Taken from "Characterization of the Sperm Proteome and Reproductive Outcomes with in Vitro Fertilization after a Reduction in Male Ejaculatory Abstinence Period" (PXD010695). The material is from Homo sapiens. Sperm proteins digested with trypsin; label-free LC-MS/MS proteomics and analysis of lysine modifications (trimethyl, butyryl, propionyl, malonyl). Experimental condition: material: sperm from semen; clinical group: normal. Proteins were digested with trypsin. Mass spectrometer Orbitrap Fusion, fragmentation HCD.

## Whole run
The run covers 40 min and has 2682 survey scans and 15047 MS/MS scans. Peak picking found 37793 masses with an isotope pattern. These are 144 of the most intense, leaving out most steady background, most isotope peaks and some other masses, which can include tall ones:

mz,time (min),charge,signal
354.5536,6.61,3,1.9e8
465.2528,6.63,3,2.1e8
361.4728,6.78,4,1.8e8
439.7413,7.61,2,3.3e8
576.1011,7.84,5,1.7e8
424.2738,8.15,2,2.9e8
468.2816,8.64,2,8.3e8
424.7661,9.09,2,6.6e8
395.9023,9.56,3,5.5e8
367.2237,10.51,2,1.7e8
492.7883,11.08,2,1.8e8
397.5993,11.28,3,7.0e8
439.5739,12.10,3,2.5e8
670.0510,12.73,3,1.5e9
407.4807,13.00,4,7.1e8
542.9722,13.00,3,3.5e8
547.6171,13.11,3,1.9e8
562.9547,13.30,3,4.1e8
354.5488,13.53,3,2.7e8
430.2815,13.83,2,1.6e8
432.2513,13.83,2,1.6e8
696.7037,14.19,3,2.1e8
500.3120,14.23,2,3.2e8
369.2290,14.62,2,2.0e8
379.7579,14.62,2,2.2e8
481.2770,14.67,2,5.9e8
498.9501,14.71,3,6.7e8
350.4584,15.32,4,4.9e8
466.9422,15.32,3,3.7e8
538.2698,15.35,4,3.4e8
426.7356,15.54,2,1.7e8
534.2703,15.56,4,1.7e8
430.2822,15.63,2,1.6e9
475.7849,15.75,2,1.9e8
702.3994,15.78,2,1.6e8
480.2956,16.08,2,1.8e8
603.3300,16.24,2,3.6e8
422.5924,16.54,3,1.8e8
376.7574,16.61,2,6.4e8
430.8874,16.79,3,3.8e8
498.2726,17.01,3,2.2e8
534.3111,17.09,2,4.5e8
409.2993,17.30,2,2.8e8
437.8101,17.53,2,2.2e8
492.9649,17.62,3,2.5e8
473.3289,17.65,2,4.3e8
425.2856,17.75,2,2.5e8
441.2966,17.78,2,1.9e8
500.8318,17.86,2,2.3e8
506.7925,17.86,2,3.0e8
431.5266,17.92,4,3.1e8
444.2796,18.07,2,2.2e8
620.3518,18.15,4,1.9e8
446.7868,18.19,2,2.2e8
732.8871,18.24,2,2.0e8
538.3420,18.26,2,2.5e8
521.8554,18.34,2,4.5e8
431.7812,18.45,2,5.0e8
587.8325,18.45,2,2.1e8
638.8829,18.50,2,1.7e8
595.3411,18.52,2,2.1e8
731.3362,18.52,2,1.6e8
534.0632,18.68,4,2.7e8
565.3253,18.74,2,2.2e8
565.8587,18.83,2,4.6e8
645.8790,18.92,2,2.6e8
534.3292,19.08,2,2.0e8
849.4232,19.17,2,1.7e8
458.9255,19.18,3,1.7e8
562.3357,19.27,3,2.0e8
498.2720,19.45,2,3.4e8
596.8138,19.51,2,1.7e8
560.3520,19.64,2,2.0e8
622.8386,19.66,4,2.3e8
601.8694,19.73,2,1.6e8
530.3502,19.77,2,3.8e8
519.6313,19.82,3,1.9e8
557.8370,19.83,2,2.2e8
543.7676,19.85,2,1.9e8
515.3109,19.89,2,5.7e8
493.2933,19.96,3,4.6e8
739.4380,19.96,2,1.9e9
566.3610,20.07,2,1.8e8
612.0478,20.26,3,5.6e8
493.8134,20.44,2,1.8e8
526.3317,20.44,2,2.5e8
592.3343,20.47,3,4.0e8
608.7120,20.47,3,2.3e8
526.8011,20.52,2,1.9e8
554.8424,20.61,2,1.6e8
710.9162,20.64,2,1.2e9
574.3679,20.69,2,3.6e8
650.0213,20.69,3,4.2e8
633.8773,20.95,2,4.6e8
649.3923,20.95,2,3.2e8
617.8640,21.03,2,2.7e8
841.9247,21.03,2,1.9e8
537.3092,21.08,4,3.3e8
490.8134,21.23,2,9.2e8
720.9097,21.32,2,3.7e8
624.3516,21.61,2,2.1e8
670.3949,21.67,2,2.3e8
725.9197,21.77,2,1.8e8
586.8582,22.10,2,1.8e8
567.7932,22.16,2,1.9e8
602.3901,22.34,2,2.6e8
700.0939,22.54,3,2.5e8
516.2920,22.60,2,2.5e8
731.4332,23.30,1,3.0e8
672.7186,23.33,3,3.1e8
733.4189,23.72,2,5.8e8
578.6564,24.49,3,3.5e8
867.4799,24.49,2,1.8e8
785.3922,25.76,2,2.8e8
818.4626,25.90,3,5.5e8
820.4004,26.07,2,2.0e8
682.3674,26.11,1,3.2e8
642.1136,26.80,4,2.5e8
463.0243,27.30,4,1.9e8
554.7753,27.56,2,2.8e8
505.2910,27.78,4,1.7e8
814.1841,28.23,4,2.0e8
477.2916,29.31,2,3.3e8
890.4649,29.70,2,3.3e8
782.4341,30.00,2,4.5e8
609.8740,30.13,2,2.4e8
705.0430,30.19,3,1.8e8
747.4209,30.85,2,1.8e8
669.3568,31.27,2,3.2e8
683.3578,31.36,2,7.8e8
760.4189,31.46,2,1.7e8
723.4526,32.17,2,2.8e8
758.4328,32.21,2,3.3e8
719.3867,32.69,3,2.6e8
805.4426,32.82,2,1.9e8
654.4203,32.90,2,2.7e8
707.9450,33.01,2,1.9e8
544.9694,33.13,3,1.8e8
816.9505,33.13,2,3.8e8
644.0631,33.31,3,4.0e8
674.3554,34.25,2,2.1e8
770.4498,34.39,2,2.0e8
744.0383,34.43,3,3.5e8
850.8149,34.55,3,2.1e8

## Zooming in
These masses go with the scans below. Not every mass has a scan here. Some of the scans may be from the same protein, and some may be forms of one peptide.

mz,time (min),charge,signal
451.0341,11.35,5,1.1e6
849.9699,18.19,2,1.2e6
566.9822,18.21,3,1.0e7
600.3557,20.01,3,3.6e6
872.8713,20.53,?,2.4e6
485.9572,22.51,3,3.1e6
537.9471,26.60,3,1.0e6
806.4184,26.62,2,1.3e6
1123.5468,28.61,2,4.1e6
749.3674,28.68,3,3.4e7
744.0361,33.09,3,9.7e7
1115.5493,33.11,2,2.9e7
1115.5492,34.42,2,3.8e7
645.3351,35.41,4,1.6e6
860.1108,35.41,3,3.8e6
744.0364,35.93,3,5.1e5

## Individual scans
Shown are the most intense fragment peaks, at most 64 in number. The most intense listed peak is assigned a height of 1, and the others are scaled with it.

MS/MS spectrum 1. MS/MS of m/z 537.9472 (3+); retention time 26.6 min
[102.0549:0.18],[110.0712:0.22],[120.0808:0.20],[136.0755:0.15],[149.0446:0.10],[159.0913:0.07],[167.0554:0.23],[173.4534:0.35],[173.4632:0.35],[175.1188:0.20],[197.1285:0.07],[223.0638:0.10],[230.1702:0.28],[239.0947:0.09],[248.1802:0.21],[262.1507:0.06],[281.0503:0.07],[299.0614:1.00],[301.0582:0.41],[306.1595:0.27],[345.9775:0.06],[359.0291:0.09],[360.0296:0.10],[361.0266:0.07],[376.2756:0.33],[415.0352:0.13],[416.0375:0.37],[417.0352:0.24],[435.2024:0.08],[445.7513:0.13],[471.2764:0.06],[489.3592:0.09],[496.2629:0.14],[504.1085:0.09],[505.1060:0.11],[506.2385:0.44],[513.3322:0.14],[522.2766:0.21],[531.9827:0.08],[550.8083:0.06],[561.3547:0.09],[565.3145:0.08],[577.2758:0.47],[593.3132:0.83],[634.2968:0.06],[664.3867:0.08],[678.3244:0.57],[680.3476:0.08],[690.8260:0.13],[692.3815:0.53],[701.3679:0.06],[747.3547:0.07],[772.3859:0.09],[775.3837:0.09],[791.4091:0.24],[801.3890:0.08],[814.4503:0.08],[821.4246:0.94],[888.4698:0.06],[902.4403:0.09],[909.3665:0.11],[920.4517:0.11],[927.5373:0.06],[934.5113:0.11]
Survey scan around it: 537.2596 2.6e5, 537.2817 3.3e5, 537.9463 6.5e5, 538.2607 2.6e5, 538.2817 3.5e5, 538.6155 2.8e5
Match: [TMT6plex]-YEAVELTAAEMR
Certainty: almost certain
Protein: A-kinase anchor protein 4 (AKAP4, Q5JQC9)
Identified fragments: [(102.0549, "imm E"), (136.0755, "imm Y"), (175.1188, "y1"), (230.1702, "cleaved tag"), (306.1595, "y2"), (435.2024, "y3"), (506.2385, "y4"), (522.2766, "b2"), (565.3145, "a3"), (577.2758, "y5"), (593.3132, "b3"), (664.3867, "a4"), (678.3244, "y6"), (692.3815, "b4"), (791.4091, "y7"), (821.4246, "b5"), (902.4403, "y8-H2O"), (920.4517, "y8"), (934.5113, "b6")]

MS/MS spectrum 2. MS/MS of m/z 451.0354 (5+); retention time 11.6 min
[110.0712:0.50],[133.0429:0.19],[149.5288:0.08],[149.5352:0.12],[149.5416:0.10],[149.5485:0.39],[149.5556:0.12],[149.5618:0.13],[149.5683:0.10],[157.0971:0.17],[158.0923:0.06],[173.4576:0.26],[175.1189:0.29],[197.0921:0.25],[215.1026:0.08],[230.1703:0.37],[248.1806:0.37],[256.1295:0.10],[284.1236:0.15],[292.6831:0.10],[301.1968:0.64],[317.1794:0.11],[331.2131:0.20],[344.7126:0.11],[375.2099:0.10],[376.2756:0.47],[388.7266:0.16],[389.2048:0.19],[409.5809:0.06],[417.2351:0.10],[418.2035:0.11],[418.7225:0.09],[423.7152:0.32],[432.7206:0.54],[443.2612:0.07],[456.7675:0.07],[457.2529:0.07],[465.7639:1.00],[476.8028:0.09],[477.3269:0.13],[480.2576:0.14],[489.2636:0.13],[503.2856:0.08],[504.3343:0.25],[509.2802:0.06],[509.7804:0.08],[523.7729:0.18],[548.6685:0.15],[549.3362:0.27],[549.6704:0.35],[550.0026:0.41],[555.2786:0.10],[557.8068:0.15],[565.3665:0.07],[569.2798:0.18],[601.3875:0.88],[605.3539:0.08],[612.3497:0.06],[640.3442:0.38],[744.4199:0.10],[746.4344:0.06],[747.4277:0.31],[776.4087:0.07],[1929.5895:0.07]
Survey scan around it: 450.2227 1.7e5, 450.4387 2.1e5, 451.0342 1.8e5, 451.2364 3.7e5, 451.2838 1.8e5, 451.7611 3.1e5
Match: [TMT6plex]-C[Carbamidomethyl]LHHSIC[Carbamidomethyl]PSPGN[Deamidated]K[TMT6plex]ER
Certainty: almost certain
Protein: A-kinase anchor protein 4 (AKAP4, Q5JQC9)
Identified fragments: [(110.0712, "imm H"), (133.0429, "imm C(cam)"), (158.0923, "y1-NH3"), (175.1189, "y1"), (230.1703, "cleaved tag"), (331.2131, "y3++"), (388.7266, "y4++"), (389.2048, "b4++"), (417.2351, "y5++"), (423.7152, "b5-H2O++"), (432.7206, "b5++"), (457.2529, "y6-NH3++"), (465.7639, "y6++"), (480.2576, "b6-H2O++"), (489.2636, "b6++"), (503.2856, "b2"), (509.2802, "y7++"), (509.7804, "y7++ isotope"), (557.8068, "y8++"), (569.2798, "b7++"), (612.3497, "a3"), (640.3442, "b3")]

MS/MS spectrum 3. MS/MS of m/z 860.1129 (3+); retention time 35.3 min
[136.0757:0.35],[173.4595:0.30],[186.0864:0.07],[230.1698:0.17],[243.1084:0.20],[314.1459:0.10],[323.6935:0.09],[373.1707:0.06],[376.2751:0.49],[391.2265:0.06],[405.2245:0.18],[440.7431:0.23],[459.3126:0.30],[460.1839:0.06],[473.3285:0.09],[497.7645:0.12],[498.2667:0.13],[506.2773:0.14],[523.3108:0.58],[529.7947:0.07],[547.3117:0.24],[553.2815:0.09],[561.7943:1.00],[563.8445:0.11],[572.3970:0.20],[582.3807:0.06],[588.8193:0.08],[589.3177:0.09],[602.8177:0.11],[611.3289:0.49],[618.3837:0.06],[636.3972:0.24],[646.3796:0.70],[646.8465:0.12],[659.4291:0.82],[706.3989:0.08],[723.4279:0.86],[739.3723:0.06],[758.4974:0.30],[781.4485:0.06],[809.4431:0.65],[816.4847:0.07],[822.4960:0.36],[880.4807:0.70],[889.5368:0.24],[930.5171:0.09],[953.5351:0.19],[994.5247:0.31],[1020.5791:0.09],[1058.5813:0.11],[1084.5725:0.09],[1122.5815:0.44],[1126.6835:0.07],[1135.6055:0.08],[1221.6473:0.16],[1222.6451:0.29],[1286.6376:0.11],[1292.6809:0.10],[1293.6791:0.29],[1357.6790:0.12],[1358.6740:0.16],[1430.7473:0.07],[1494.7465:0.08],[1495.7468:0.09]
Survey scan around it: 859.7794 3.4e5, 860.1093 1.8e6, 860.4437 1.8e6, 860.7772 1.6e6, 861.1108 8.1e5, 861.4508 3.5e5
Match: [TMT6plex]-GLM[Oxidation]VYANQVASDMMVSLM[Oxidation]K[TMT6plex]
Certainty: almost certain
Protein: A-kinase anchor protein 4 (AKAP4, Q5JQC9)
Identified fragments: [(136.0757, "imm Y"), (186.0864, "internal AN"), (230.1698, "cleaved tag"), (243.1084, "internal NQ"), (314.1459, "internal ANQ"), (373.1707, "internal VASD"), (376.2751, "y1"), (459.3126, "y2-CH4SO"), (523.3108, "y2"), (547.3117, "b3"), (572.3970, "y3-CH4SO"), (582.3807, "b4-CH4SO"), (618.3837, "y3-H2O"), (636.3972, "y3"), (646.3796, "b4"), (659.4291, "y4-CH4SO"), (706.3989, "y4-NH3"), (723.4279, "y4"), (758.4974, "y5-CH4SO"), (781.4485, "a5"), (809.4431, "b5"), (816.4847, "b6-CH4SO"), (822.4960, "y5"), (880.4807, "b6"), (889.5368, "y6-CH4SO"), (953.5351, "y6"), (994.5247, "b7"), (1020.5791, "y7-CH4SO"), (1058.5813, "b8-CH4SO"), (1084.5725, "y7"), (1122.5815, "b8"), (1135.6055, "y8-CH4SO"), (1221.6473, "b9"), (1222.6451, "y9-CH4SO"), (1286.6376, "y9"), (1292.6809, "b10"), (1293.6791, "y10-CH4SO"), (1357.6790, "y10"), (1358.6740, "y10 isotope"), (1430.7473, "b12-CH4SO"), (1494.7465, "b12"), (1495.7468, "b12 isotope")]

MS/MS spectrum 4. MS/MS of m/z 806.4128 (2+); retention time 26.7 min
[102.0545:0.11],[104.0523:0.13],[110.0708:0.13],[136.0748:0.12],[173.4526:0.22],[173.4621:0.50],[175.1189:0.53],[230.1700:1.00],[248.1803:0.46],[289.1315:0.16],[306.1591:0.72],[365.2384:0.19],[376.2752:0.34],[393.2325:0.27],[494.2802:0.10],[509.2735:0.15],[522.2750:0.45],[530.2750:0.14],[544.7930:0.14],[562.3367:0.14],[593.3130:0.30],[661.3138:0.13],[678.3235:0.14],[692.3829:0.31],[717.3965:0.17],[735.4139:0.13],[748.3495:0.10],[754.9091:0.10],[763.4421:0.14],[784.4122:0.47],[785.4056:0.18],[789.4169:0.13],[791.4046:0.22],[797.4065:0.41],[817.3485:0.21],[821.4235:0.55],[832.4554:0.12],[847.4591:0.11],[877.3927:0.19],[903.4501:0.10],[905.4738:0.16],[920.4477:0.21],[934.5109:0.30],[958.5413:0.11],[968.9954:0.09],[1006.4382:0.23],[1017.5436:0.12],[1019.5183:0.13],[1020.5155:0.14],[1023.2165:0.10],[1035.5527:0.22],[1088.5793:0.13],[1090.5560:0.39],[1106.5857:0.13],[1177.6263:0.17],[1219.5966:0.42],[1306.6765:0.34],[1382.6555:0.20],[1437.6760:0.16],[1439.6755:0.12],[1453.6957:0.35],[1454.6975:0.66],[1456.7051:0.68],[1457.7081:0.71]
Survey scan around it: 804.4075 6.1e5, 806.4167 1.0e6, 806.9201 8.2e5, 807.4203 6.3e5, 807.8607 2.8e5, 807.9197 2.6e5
The same neutral mass as scan 1, in a different charge state and at about the same time. Recurring here: that scan's b4, b5, b6, y1, y2, y6, y7 and y8.
Match: [TMT6plex]-YEAVELTAAEMR
Certainty: almost certain
Protein: A-kinase anchor protein 4 (AKAP4, Q5JQC9)
Identified fragments: [(102.0545, "imm E"), (104.0523, "imm M"), (136.0748, "imm Y"), (175.1189, "y1"), (230.1700, "cleaved tag"), (289.1315, "y2-NH3"), (306.1591, "y2"), (365.2384, "a1"), (393.2325, "b1"), (494.2802, "a2"), (522.2750, "b2"), (593.3130, "b3"), (678.3235, "y6"), (692.3829, "b4"), (791.4046, "y7"), (797.4065, "precursor-H2O++"), (821.4235, "b5"), (920.4477, "y8"), (934.5109, "b6"), (1017.5436, "b7-H2O"), (1019.5183, "y9"), (1020.5155, "y9 isotope"), (1035.5527, "b7"), (1088.5793, "b8-H2O"), (1090.5560, "y10"), (1106.5857, "b8"), (1177.6263, "b9"), (1219.5966, "y11"), (1306.6765, "b10")]

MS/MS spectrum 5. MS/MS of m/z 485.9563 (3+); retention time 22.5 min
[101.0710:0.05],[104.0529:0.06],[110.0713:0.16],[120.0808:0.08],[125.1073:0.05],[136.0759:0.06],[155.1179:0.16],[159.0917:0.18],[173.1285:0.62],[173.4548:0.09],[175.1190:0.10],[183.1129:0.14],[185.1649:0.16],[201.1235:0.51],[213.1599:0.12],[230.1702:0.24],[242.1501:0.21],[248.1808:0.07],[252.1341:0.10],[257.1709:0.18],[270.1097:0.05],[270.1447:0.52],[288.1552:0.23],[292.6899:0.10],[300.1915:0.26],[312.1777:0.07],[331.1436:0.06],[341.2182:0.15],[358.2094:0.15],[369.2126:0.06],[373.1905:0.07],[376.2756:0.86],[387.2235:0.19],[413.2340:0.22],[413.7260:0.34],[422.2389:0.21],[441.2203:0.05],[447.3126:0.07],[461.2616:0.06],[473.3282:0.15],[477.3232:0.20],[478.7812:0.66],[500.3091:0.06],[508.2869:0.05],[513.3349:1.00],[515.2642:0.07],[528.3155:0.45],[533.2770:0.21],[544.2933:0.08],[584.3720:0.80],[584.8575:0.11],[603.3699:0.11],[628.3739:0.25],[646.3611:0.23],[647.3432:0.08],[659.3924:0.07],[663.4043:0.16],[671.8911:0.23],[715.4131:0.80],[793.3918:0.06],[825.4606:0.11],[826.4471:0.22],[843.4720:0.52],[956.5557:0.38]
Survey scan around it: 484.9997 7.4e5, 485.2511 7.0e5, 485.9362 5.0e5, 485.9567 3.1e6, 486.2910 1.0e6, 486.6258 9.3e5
Match: LSSLVIQMAHK[TMT6plex]
Certainty: almost certain
Protein: A-kinase anchor protein 4 (AKAP4, Q5JQC9)
Identified fragments: [(101.0710, "imm Q"), (104.0529, "imm M"), (110.0713, "imm H"), (173.1285, "a2"), (183.1129, "b2-H2O"), (185.1649, "internal LV-CO"), (201.1235, "b2"), (213.1599, "internal LV"), (230.1702, "cleaved tag"), (242.1501, "internal IQ"), (257.1709, "y2++"), (270.1447, "b3-H2O"), (288.1552, "b3"), (292.6899, "y3++"), (300.1915, "internal SLV"), (331.1436, "internal QMA"), (341.2182, "internal VIQ"), (358.2094, "y4++"), (373.1905, "internal IQM"), (376.2756, "y1"), (387.2235, "internal SSLV"), (413.7260, "y5-NH3++"), (422.2389, "y5++"), (478.7812, "y6++"), (500.3091, "b5"), (513.3349, "y2"), (528.3155, "y7++"), (584.3720, "y3"), (584.8575, "y8++"), (628.3739, "y9++"), (671.8911, "y10++"), (715.4131, "y4"), (826.4471, "y5-NH3"), (843.4720, "y5"), (956.5557, "y6")]

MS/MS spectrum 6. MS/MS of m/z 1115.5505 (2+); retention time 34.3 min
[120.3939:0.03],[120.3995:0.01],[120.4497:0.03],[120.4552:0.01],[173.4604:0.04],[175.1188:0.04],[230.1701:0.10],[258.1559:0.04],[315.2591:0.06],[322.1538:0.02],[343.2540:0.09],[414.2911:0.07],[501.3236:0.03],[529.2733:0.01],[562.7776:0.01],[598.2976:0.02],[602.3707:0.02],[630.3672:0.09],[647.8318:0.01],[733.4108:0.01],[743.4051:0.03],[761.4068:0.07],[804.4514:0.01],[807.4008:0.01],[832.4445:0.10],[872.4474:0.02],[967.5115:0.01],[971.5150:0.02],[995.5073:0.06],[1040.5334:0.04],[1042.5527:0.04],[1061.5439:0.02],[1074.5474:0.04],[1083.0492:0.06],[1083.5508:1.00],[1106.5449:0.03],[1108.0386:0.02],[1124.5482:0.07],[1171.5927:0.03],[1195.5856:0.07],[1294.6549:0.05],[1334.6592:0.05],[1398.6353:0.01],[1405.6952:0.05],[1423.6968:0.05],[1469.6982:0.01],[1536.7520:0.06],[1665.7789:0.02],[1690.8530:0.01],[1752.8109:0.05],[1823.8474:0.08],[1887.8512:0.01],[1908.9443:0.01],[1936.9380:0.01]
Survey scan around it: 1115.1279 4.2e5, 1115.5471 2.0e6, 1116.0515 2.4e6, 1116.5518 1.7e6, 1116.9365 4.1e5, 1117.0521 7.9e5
Match: [TMT6plex]-IASEMAYEAVELTAAEM[Oxidation]R
Certainty: almost certain
Protein: A-kinase anchor protein 4 (AKAP4, Q5JQC9)
Identified fragments: [(175.1188, "y1"), (230.1701, "cleaved tag"), (258.1559, "y2-CH4SO"), (315.2591, "a1"), (322.1538, "y2"), (343.2540, "b1"), (414.2911, "b2"), (501.3236, "b3"), (529.2733, "y5-CH4SO"), (602.3707, "a4"), (630.3672, "b4"), (733.4108, "a5"), (743.4051, "y7-CH4SO"), (761.4068, "b5"), (804.4514, "a6"), (807.4008, "y7"), (832.4445, "b6"), (872.4474, "y8-CH4SO"), (967.5115, "a7"), (971.5150, "y9-CH4SO"), (995.5073, "b7"), (1042.5527, "y10-CH4SO"), (1083.5508, "precursor-CH4SO++"), (1106.5449, "y10"), (1124.5482, "b8"), (1171.5927, "y11-CH4SO"), (1195.5856, "b9"), (1294.6549, "b10"), (1334.6592, "y12-CH4SO"), (1405.6952, "b11-H2O"), (1423.6968, "b11"), (1469.6982, "y13"), (1665.7789, "y15-CH4SO"), (1690.8530, "b14-H2O"), (1752.8109, "y16-CH4SO"), (1823.8474, "y17-CH4SO"), (1887.8512, "y17"), (1908.9443, "b16")]

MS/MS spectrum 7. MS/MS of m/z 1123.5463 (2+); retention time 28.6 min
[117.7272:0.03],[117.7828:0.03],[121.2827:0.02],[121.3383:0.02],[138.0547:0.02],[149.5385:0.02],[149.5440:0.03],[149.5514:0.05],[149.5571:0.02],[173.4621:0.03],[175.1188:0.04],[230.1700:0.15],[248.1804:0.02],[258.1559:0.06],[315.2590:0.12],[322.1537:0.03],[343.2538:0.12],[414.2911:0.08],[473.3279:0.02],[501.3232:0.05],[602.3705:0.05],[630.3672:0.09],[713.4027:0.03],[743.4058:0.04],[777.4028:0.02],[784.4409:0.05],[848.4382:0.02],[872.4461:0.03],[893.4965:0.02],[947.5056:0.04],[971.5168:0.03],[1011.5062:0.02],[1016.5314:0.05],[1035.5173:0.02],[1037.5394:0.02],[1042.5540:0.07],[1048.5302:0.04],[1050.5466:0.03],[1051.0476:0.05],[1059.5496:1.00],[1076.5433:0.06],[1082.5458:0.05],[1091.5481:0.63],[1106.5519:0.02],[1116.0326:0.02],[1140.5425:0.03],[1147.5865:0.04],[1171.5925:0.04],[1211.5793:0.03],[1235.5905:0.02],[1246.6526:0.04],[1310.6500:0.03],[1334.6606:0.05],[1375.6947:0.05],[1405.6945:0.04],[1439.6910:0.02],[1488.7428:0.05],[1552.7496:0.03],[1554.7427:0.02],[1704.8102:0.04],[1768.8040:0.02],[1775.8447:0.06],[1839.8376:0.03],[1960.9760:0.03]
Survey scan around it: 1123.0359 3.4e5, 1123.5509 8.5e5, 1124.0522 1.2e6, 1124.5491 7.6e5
Compared with scan 6, the neutral mass is about 15.99 Da heavier. Shared peaks include scan 6's b1, b2, b3, b4, y1, y2 and y10. Shifted by that mass: that scan's b5 to 777.4028, b6 to 848.4382, b7 to 1011.5062, b8 to 1140.5425, b9 to 1211.5793.
Match: [TMT6plex]-IASEM[Oxidation]AYEAVELTAAEM[Oxidation]R
Certainty: almost certain
Protein: A-kinase anchor protein 4 (AKAP4, Q5JQC9)
Identified fragments: [(175.1188, "y1"), (230.1700, "cleaved tag"), (258.1559, "y2-CH4SO"), (315.2590, "a1"), (322.1537, "y2"), (343.2538, "b1"), (414.2911, "b2"), (473.3279, "a3"), (501.3232, "b3"), (602.3705, "a4"), (630.3672, "b4"), (713.4027, "b5-CH4SO"), (743.4058, "y7-CH4SO"), (777.4028, "b5"), (784.4409, "b6-CH4SO"), (848.4382, "b6"), (872.4461, "y8-CH4SO"), (947.5056, "b7-CH4SO"), (971.5168, "y9-CH4SO"), (1011.5062, "b7"), (1035.5173, "y9"), (1042.5540, "y10-CH4SO"), (1076.5433, "b8-CH4SO"), (1091.5481, "precursor-CH4SO++"), (1106.5519, "y10"), (1140.5425, "b8"), (1147.5865, "b9-CH4SO"), (1171.5925, "y11-CH4SO"), (1211.5793, "b9"), (1235.5905, "y11"), (1246.6526, "b10-CH4SO"), (1310.6500, "b10"), (1334.6606, "y12-CH4SO"), (1375.6947, "b11-CH4SO"), (1405.6945, "y13-CH4SO"), (1439.6910, "b11"), (1768.8040, "y16-CH4SO"), (1839.8376, "y17-CH4SO")]

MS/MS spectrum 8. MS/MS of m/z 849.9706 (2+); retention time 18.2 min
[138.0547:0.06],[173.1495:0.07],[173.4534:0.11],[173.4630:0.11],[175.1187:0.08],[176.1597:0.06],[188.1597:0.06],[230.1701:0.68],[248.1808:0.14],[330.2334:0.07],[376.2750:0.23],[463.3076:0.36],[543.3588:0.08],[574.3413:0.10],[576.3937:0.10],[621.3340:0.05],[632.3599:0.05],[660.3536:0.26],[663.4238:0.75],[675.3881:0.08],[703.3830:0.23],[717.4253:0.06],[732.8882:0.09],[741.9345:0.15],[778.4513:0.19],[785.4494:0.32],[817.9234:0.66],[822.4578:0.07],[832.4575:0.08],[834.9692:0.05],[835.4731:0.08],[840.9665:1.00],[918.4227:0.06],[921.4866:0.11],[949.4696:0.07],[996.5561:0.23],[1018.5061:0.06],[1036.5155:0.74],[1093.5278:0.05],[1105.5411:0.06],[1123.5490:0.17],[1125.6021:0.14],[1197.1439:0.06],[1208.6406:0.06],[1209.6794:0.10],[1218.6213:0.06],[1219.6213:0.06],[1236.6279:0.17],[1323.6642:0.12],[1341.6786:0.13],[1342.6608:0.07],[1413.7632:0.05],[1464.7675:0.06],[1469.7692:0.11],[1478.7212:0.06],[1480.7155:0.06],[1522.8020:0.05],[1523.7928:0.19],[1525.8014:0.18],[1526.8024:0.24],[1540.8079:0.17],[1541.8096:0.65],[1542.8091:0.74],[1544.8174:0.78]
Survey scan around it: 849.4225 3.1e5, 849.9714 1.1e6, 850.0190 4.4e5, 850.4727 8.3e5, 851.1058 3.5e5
Match: ESK[TMT6plex]EFADSISK[TMT6plex]
Certainty: almost certain
Protein: A-kinase anchor protein 4 (AKAP4, Q5JQC9)
Identified fragments: [(230.1701, "cleaved tag"), (376.2750, "y1"), (463.3076, "y2"), (574.3413, "b3"), (576.3937, "y3"), (663.4238, "y4"), (675.3881, "a4"), (703.3830, "b4"), (741.9345, "y9++"), (778.4513, "y5"), (785.4494, "y10++"), (832.4575, "y6-NH3"), (840.9665, "precursor-H2O++"), (921.4866, "b6"), (996.5561, "y7"), (1018.5061, "b7-H2O"), (1036.5155, "b7"), (1105.5411, "b8-H2O"), (1123.5490, "b8"), (1125.6021, "y8"), (1208.6406, "a9"), (1218.6213, "b9-H2O"), (1219.6213, "b9-H2O isotope"), (1236.6279, "b9"), (1323.6642, "b10")]

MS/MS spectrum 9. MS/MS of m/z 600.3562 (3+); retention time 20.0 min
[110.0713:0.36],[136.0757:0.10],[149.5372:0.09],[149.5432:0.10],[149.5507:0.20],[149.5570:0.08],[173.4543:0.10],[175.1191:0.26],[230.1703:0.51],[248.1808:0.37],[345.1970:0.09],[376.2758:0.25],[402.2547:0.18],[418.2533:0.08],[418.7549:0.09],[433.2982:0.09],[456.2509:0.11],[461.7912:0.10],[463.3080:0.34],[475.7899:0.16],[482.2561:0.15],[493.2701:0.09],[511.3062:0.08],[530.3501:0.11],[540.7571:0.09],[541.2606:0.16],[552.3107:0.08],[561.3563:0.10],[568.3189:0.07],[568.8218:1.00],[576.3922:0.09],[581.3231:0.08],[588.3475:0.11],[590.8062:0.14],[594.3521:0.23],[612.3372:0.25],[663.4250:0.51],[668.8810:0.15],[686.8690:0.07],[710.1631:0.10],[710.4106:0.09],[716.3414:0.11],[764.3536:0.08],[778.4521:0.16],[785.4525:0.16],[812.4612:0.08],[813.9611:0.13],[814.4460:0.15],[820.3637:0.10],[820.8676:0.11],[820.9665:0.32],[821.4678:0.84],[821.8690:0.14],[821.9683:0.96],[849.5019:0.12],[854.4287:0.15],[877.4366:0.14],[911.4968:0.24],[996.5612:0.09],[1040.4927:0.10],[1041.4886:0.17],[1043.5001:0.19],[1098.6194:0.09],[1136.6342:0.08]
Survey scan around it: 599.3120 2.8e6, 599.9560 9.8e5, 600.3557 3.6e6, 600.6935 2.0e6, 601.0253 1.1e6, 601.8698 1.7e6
Relative to scan 8, the neutral mass is about 100.12 Da heavier. The peaks in common include that scan's y1, y2, y3, y4, y5 and y7. Moved by the same mass: that scan's b7 to 1136.6342 (b6 here).
Match: [TMT6plex]-SK[TMT6plex]EFADSISK[TMT6plex]
Certainty: almost certain
Protein: A-kinase anchor protein 4 (AKAP4, Q5JQC9)
Identified fragments: [(230.1703, "cleaved tag"), (376.2758, "y1"), (402.2547, "b3++"), (463.3080, "y2"), (475.7899, "b4++"), (511.3062, "b5++"), (568.8218, "b6++"), (576.3922, "y3"), (594.3521, "precursor-H2O+++"), (612.3372, "b7++"), (663.4250, "y4"), (668.8810, "b8++"), (778.4521, "y5"), (996.5612, "y7"), (1136.6342, "b6")]

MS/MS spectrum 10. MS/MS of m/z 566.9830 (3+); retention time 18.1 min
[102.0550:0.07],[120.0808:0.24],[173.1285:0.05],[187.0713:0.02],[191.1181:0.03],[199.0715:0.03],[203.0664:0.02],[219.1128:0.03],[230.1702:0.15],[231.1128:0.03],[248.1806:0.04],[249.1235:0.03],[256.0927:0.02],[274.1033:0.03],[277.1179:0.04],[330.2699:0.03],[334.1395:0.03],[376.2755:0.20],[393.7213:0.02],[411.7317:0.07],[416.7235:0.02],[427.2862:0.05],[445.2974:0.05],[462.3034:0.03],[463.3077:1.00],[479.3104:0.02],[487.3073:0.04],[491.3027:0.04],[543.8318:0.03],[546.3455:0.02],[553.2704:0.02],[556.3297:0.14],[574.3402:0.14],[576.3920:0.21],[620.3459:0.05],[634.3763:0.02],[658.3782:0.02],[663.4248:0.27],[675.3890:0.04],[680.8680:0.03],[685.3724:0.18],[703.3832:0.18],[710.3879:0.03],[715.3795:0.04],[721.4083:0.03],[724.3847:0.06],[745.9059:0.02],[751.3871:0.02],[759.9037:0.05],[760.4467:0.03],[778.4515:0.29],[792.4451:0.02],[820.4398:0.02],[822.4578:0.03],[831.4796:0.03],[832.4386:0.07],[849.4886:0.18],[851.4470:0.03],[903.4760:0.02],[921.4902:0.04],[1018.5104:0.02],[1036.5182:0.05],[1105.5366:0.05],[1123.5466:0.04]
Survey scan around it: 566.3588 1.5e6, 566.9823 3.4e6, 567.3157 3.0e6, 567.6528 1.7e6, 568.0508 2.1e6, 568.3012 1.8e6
The same neutral mass as scan 8, at another charge and at about the same time. Shared peaks include scan 8's b6, b7, b8, y1, y2, y3, y4 and y5.
Match: ESK[TMT6plex]EFADSISK[TMT6plex]
Certainty: almost certain
Protein: A-kinase anchor protein 4 (AKAP4, Q5JQC9)
Identified fragments: [(102.0550, "a1"), (120.0808, "imm F"), (187.0713, "internal AD"), (191.1181, "internal FA-CO"), (199.0715, "b2-H2O"), (203.0664, "internal DS"), (219.1128, "internal FA"), (230.1702, "cleaved tag"), (249.1235, "internal EF-CO"), (256.0927, "internal ADS-H2O"), (274.1033, "internal ADS"), (277.1179, "internal EF"), (334.1395, "internal FAD"), (376.2755, "y1"), (416.7235, "b5-H2O++"), (445.2974, "y2-H2O"), (463.3077, "y2"), (487.3073, "internal K[TMT6plex]E"), (546.3455, "a3"), (553.2704, "b8-H2O++"), (556.3297, "b3-H2O"), (574.3402, "b3"), (576.3920, "y3"), (634.3763, "internal K[TMT6plex]EF"), (663.4248, "y4"), (675.3890, "a4"), (685.3724, "b4-H2O"), (703.3832, "b4"), (721.4083, "internal SK[TMT6plex]EF"), (760.4467, "y5-H2O"), (778.4515, "y5"), (831.4796, "y6-H2O"), (832.4386, "b5-H2O"), (849.4886, "y6"), (903.4760, "b6-H2O"), (921.4902, "b6"), (1018.5104, "b7-H2O"), (1036.5182, "b7"), (1105.5366, "b8-H2O"), (1123.5466, "b8")]

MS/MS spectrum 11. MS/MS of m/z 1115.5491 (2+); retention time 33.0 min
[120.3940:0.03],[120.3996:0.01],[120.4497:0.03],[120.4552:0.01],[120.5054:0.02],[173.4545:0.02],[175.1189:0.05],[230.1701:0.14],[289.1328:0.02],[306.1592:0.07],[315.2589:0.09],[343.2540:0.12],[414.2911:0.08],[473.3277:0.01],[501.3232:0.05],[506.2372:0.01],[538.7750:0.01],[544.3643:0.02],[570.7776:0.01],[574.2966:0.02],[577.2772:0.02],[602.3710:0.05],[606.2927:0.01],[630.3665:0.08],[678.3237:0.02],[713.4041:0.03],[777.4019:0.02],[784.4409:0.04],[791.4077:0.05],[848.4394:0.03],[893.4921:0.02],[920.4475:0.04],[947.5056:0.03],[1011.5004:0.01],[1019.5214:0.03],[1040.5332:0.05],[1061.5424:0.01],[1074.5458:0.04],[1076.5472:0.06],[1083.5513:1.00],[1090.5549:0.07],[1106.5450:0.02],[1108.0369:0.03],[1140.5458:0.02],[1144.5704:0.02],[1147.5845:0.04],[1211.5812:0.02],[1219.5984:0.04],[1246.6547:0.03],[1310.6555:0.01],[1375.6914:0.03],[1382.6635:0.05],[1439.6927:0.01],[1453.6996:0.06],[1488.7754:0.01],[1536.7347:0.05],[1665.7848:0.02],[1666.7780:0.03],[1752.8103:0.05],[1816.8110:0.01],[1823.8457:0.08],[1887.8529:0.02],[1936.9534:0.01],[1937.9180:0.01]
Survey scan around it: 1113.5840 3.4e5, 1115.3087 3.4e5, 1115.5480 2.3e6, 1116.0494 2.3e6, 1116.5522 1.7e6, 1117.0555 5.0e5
Same precursor as scan 6. A modification may sit on another residue here, which would move the fragments between the two sites. Recurring here: that scan's b1, b2, b3, b4, y1 and y17.
Match: [TMT6plex]-IASEM[Oxidation]AYEAVELTAAEMR
Certainty: almost certain
Protein: A-kinase anchor protein 4 (AKAP4, Q5JQC9)
Identified fragments: [(175.1189, "y1"), (230.1701, "cleaved tag"), (289.1328, "y2-NH3"), (306.1592, "y2"), (315.2589, "a1"), (343.2540, "b1"), (414.2911, "b2"), (473.3277, "a3"), (501.3232, "b3"), (506.2372, "y4"), (577.2772, "y5"), (602.3710, "a4"), (630.3665, "b4"), (678.3237, "y6"), (713.4041, "b5-CH4SO"), (777.4019, "b5"), (784.4409, "b6-CH4SO"), (791.4077, "y7"), (848.4394, "b6"), (920.4475, "y8"), (947.5056, "b7-CH4SO"), (1011.5004, "b7"), (1019.5214, "y9"), (1076.5472, "b8-CH4SO"), (1083.5513, "precursor-CH4SO++"), (1090.5549, "y10"), (1106.5450, "precursor-H2O++"), (1140.5458, "b8"), (1147.5845, "b9-CH4SO"), (1211.5812, "b9"), (1219.5984, "y11"), (1246.6547, "b10-CH4SO"), (1310.6555, "b10"), (1375.6914, "b11-CH4SO"), (1382.6635, "y12"), (1439.6927, "b11"), (1453.6996, "y13"), (1488.7754, "b12-CH4SO"), (1536.7347, "y14-CH4SO"), (1665.7848, "y15-CH4SO"), (1666.7780, "y15-CH4SO isotope"), (1752.8103, "y16-CH4SO"), (1816.8110, "y16"), (1823.8457, "y17-CH4SO"), (1887.8529, "y17")]

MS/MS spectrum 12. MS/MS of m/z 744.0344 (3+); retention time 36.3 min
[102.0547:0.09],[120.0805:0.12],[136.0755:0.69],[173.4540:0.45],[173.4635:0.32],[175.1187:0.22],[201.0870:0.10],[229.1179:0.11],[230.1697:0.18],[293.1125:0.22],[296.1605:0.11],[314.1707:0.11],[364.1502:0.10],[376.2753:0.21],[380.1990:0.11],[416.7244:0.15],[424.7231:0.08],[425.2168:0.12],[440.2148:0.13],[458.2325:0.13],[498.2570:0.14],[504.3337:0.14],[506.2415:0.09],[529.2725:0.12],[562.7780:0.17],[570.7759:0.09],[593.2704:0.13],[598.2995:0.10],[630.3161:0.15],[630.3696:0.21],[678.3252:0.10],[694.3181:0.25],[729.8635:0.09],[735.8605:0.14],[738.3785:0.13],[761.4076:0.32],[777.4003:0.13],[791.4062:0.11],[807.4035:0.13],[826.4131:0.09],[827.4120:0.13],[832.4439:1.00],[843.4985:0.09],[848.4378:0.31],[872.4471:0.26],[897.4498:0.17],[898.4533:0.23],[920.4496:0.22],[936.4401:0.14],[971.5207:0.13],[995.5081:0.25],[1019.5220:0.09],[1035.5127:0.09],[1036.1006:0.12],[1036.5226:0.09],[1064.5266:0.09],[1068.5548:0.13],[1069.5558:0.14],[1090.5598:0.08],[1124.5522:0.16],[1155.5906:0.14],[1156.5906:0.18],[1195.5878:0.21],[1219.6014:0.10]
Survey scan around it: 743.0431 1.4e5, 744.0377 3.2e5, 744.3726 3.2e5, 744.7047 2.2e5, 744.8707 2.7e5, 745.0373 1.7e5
The same neutral mass as scan 6, at another charge, but 2 min later. Shared peaks include that scan's b4, b5, b6, b7, b8, b9, y1 and y7.
Match: [TMT6plex]-IASEMAYEAVELTAAEM[Oxidation]R
Certainty: almost certain
Protein: A-kinase anchor protein 4 (AKAP4, Q5JQC9)
Identified fragments: [(102.0547, "imm E"), (136.0755, "imm Y"), (175.1187, "y1"), (230.1697, "cleaved tag"), (364.1502, "internal AYE"), (458.2325, "y4-CH4SO"), (529.2725, "y5-CH4SO"), (593.2704, "y5"), (630.3696, "b4"), (694.3181, "y6"), (761.4076, "b5"), (807.4035, "y7"), (832.4439, "b6"), (872.4471, "y8-CH4SO"), (936.4401, "y8"), (971.5207, "y9-CH4SO"), (995.5081, "b7"), (1035.5127, "y9"), (1036.5226, "y9 isotope"), (1124.5522, "b8"), (1195.5878, "b9")]

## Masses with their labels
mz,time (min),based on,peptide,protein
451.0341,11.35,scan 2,[TMT6plex]-C[Carbamidomethyl]LHHSIC[Carbamidomethyl]PSPGN[Deamidated]K[TMT6plex]ER,AKAP4
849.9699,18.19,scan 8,ESK[TMT6plex]EFADSISK[TMT6plex],AKAP4
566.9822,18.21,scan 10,ESK[TMT6plex]EFADSISK[TMT6plex],AKAP4
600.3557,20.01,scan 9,[TMT6plex]-SK[TMT6plex]EFADSISK[TMT6plex],AKAP4
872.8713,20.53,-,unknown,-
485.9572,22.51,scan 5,LSSLVIQMAHK[TMT6plex],AKAP4
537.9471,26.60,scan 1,[TMT6plex]-YEAVELTAAEMR,AKAP4
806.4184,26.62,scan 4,[TMT6plex]-YEAVELTAAEMR,AKAP4
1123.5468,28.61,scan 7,[TMT6plex]-IASEM[Oxidation]AYEAVELTAAEM[Oxidation]R,AKAP4
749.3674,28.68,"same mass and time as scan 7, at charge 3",[TMT6plex]-IASEM[Oxidation]AYEAVELTAAEM[Oxidation]R,AKAP4
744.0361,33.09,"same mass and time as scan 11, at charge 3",[TMT6plex]-IASEM[Oxidation]AYEAVELTAAEMR,AKAP4
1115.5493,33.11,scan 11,[TMT6plex]-IASEM[Oxidation]AYEAVELTAAEMR,AKAP4
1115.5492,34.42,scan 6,[TMT6plex]-IASEMAYEAVELTAAEM[Oxidation]R,AKAP4
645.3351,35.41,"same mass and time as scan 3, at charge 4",[TMT6plex]-GLM[Oxidation]VYANQVASDMMVSLM[Oxidation]K[TMT6plex],AKAP4
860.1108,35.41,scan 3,[TMT6plex]-GLM[Oxidation]VYANQVASDMMVSLM[Oxidation]K[TMT6plex],AKAP4
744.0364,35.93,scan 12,[TMT6plex]-IASEMAYEAVELTAAEM[Oxidation]R,AKAP4

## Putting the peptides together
- Scans 1, 2, 3, 4, 5, 6, 7, 8, 9, 10, 11 and 12: 7 peptides of A-kinase anchor protein 4 (AKAP4, Q5JQC9). These scans cover residues 224-234, 246-260, 270-287 and 321-350 of its 854 residues.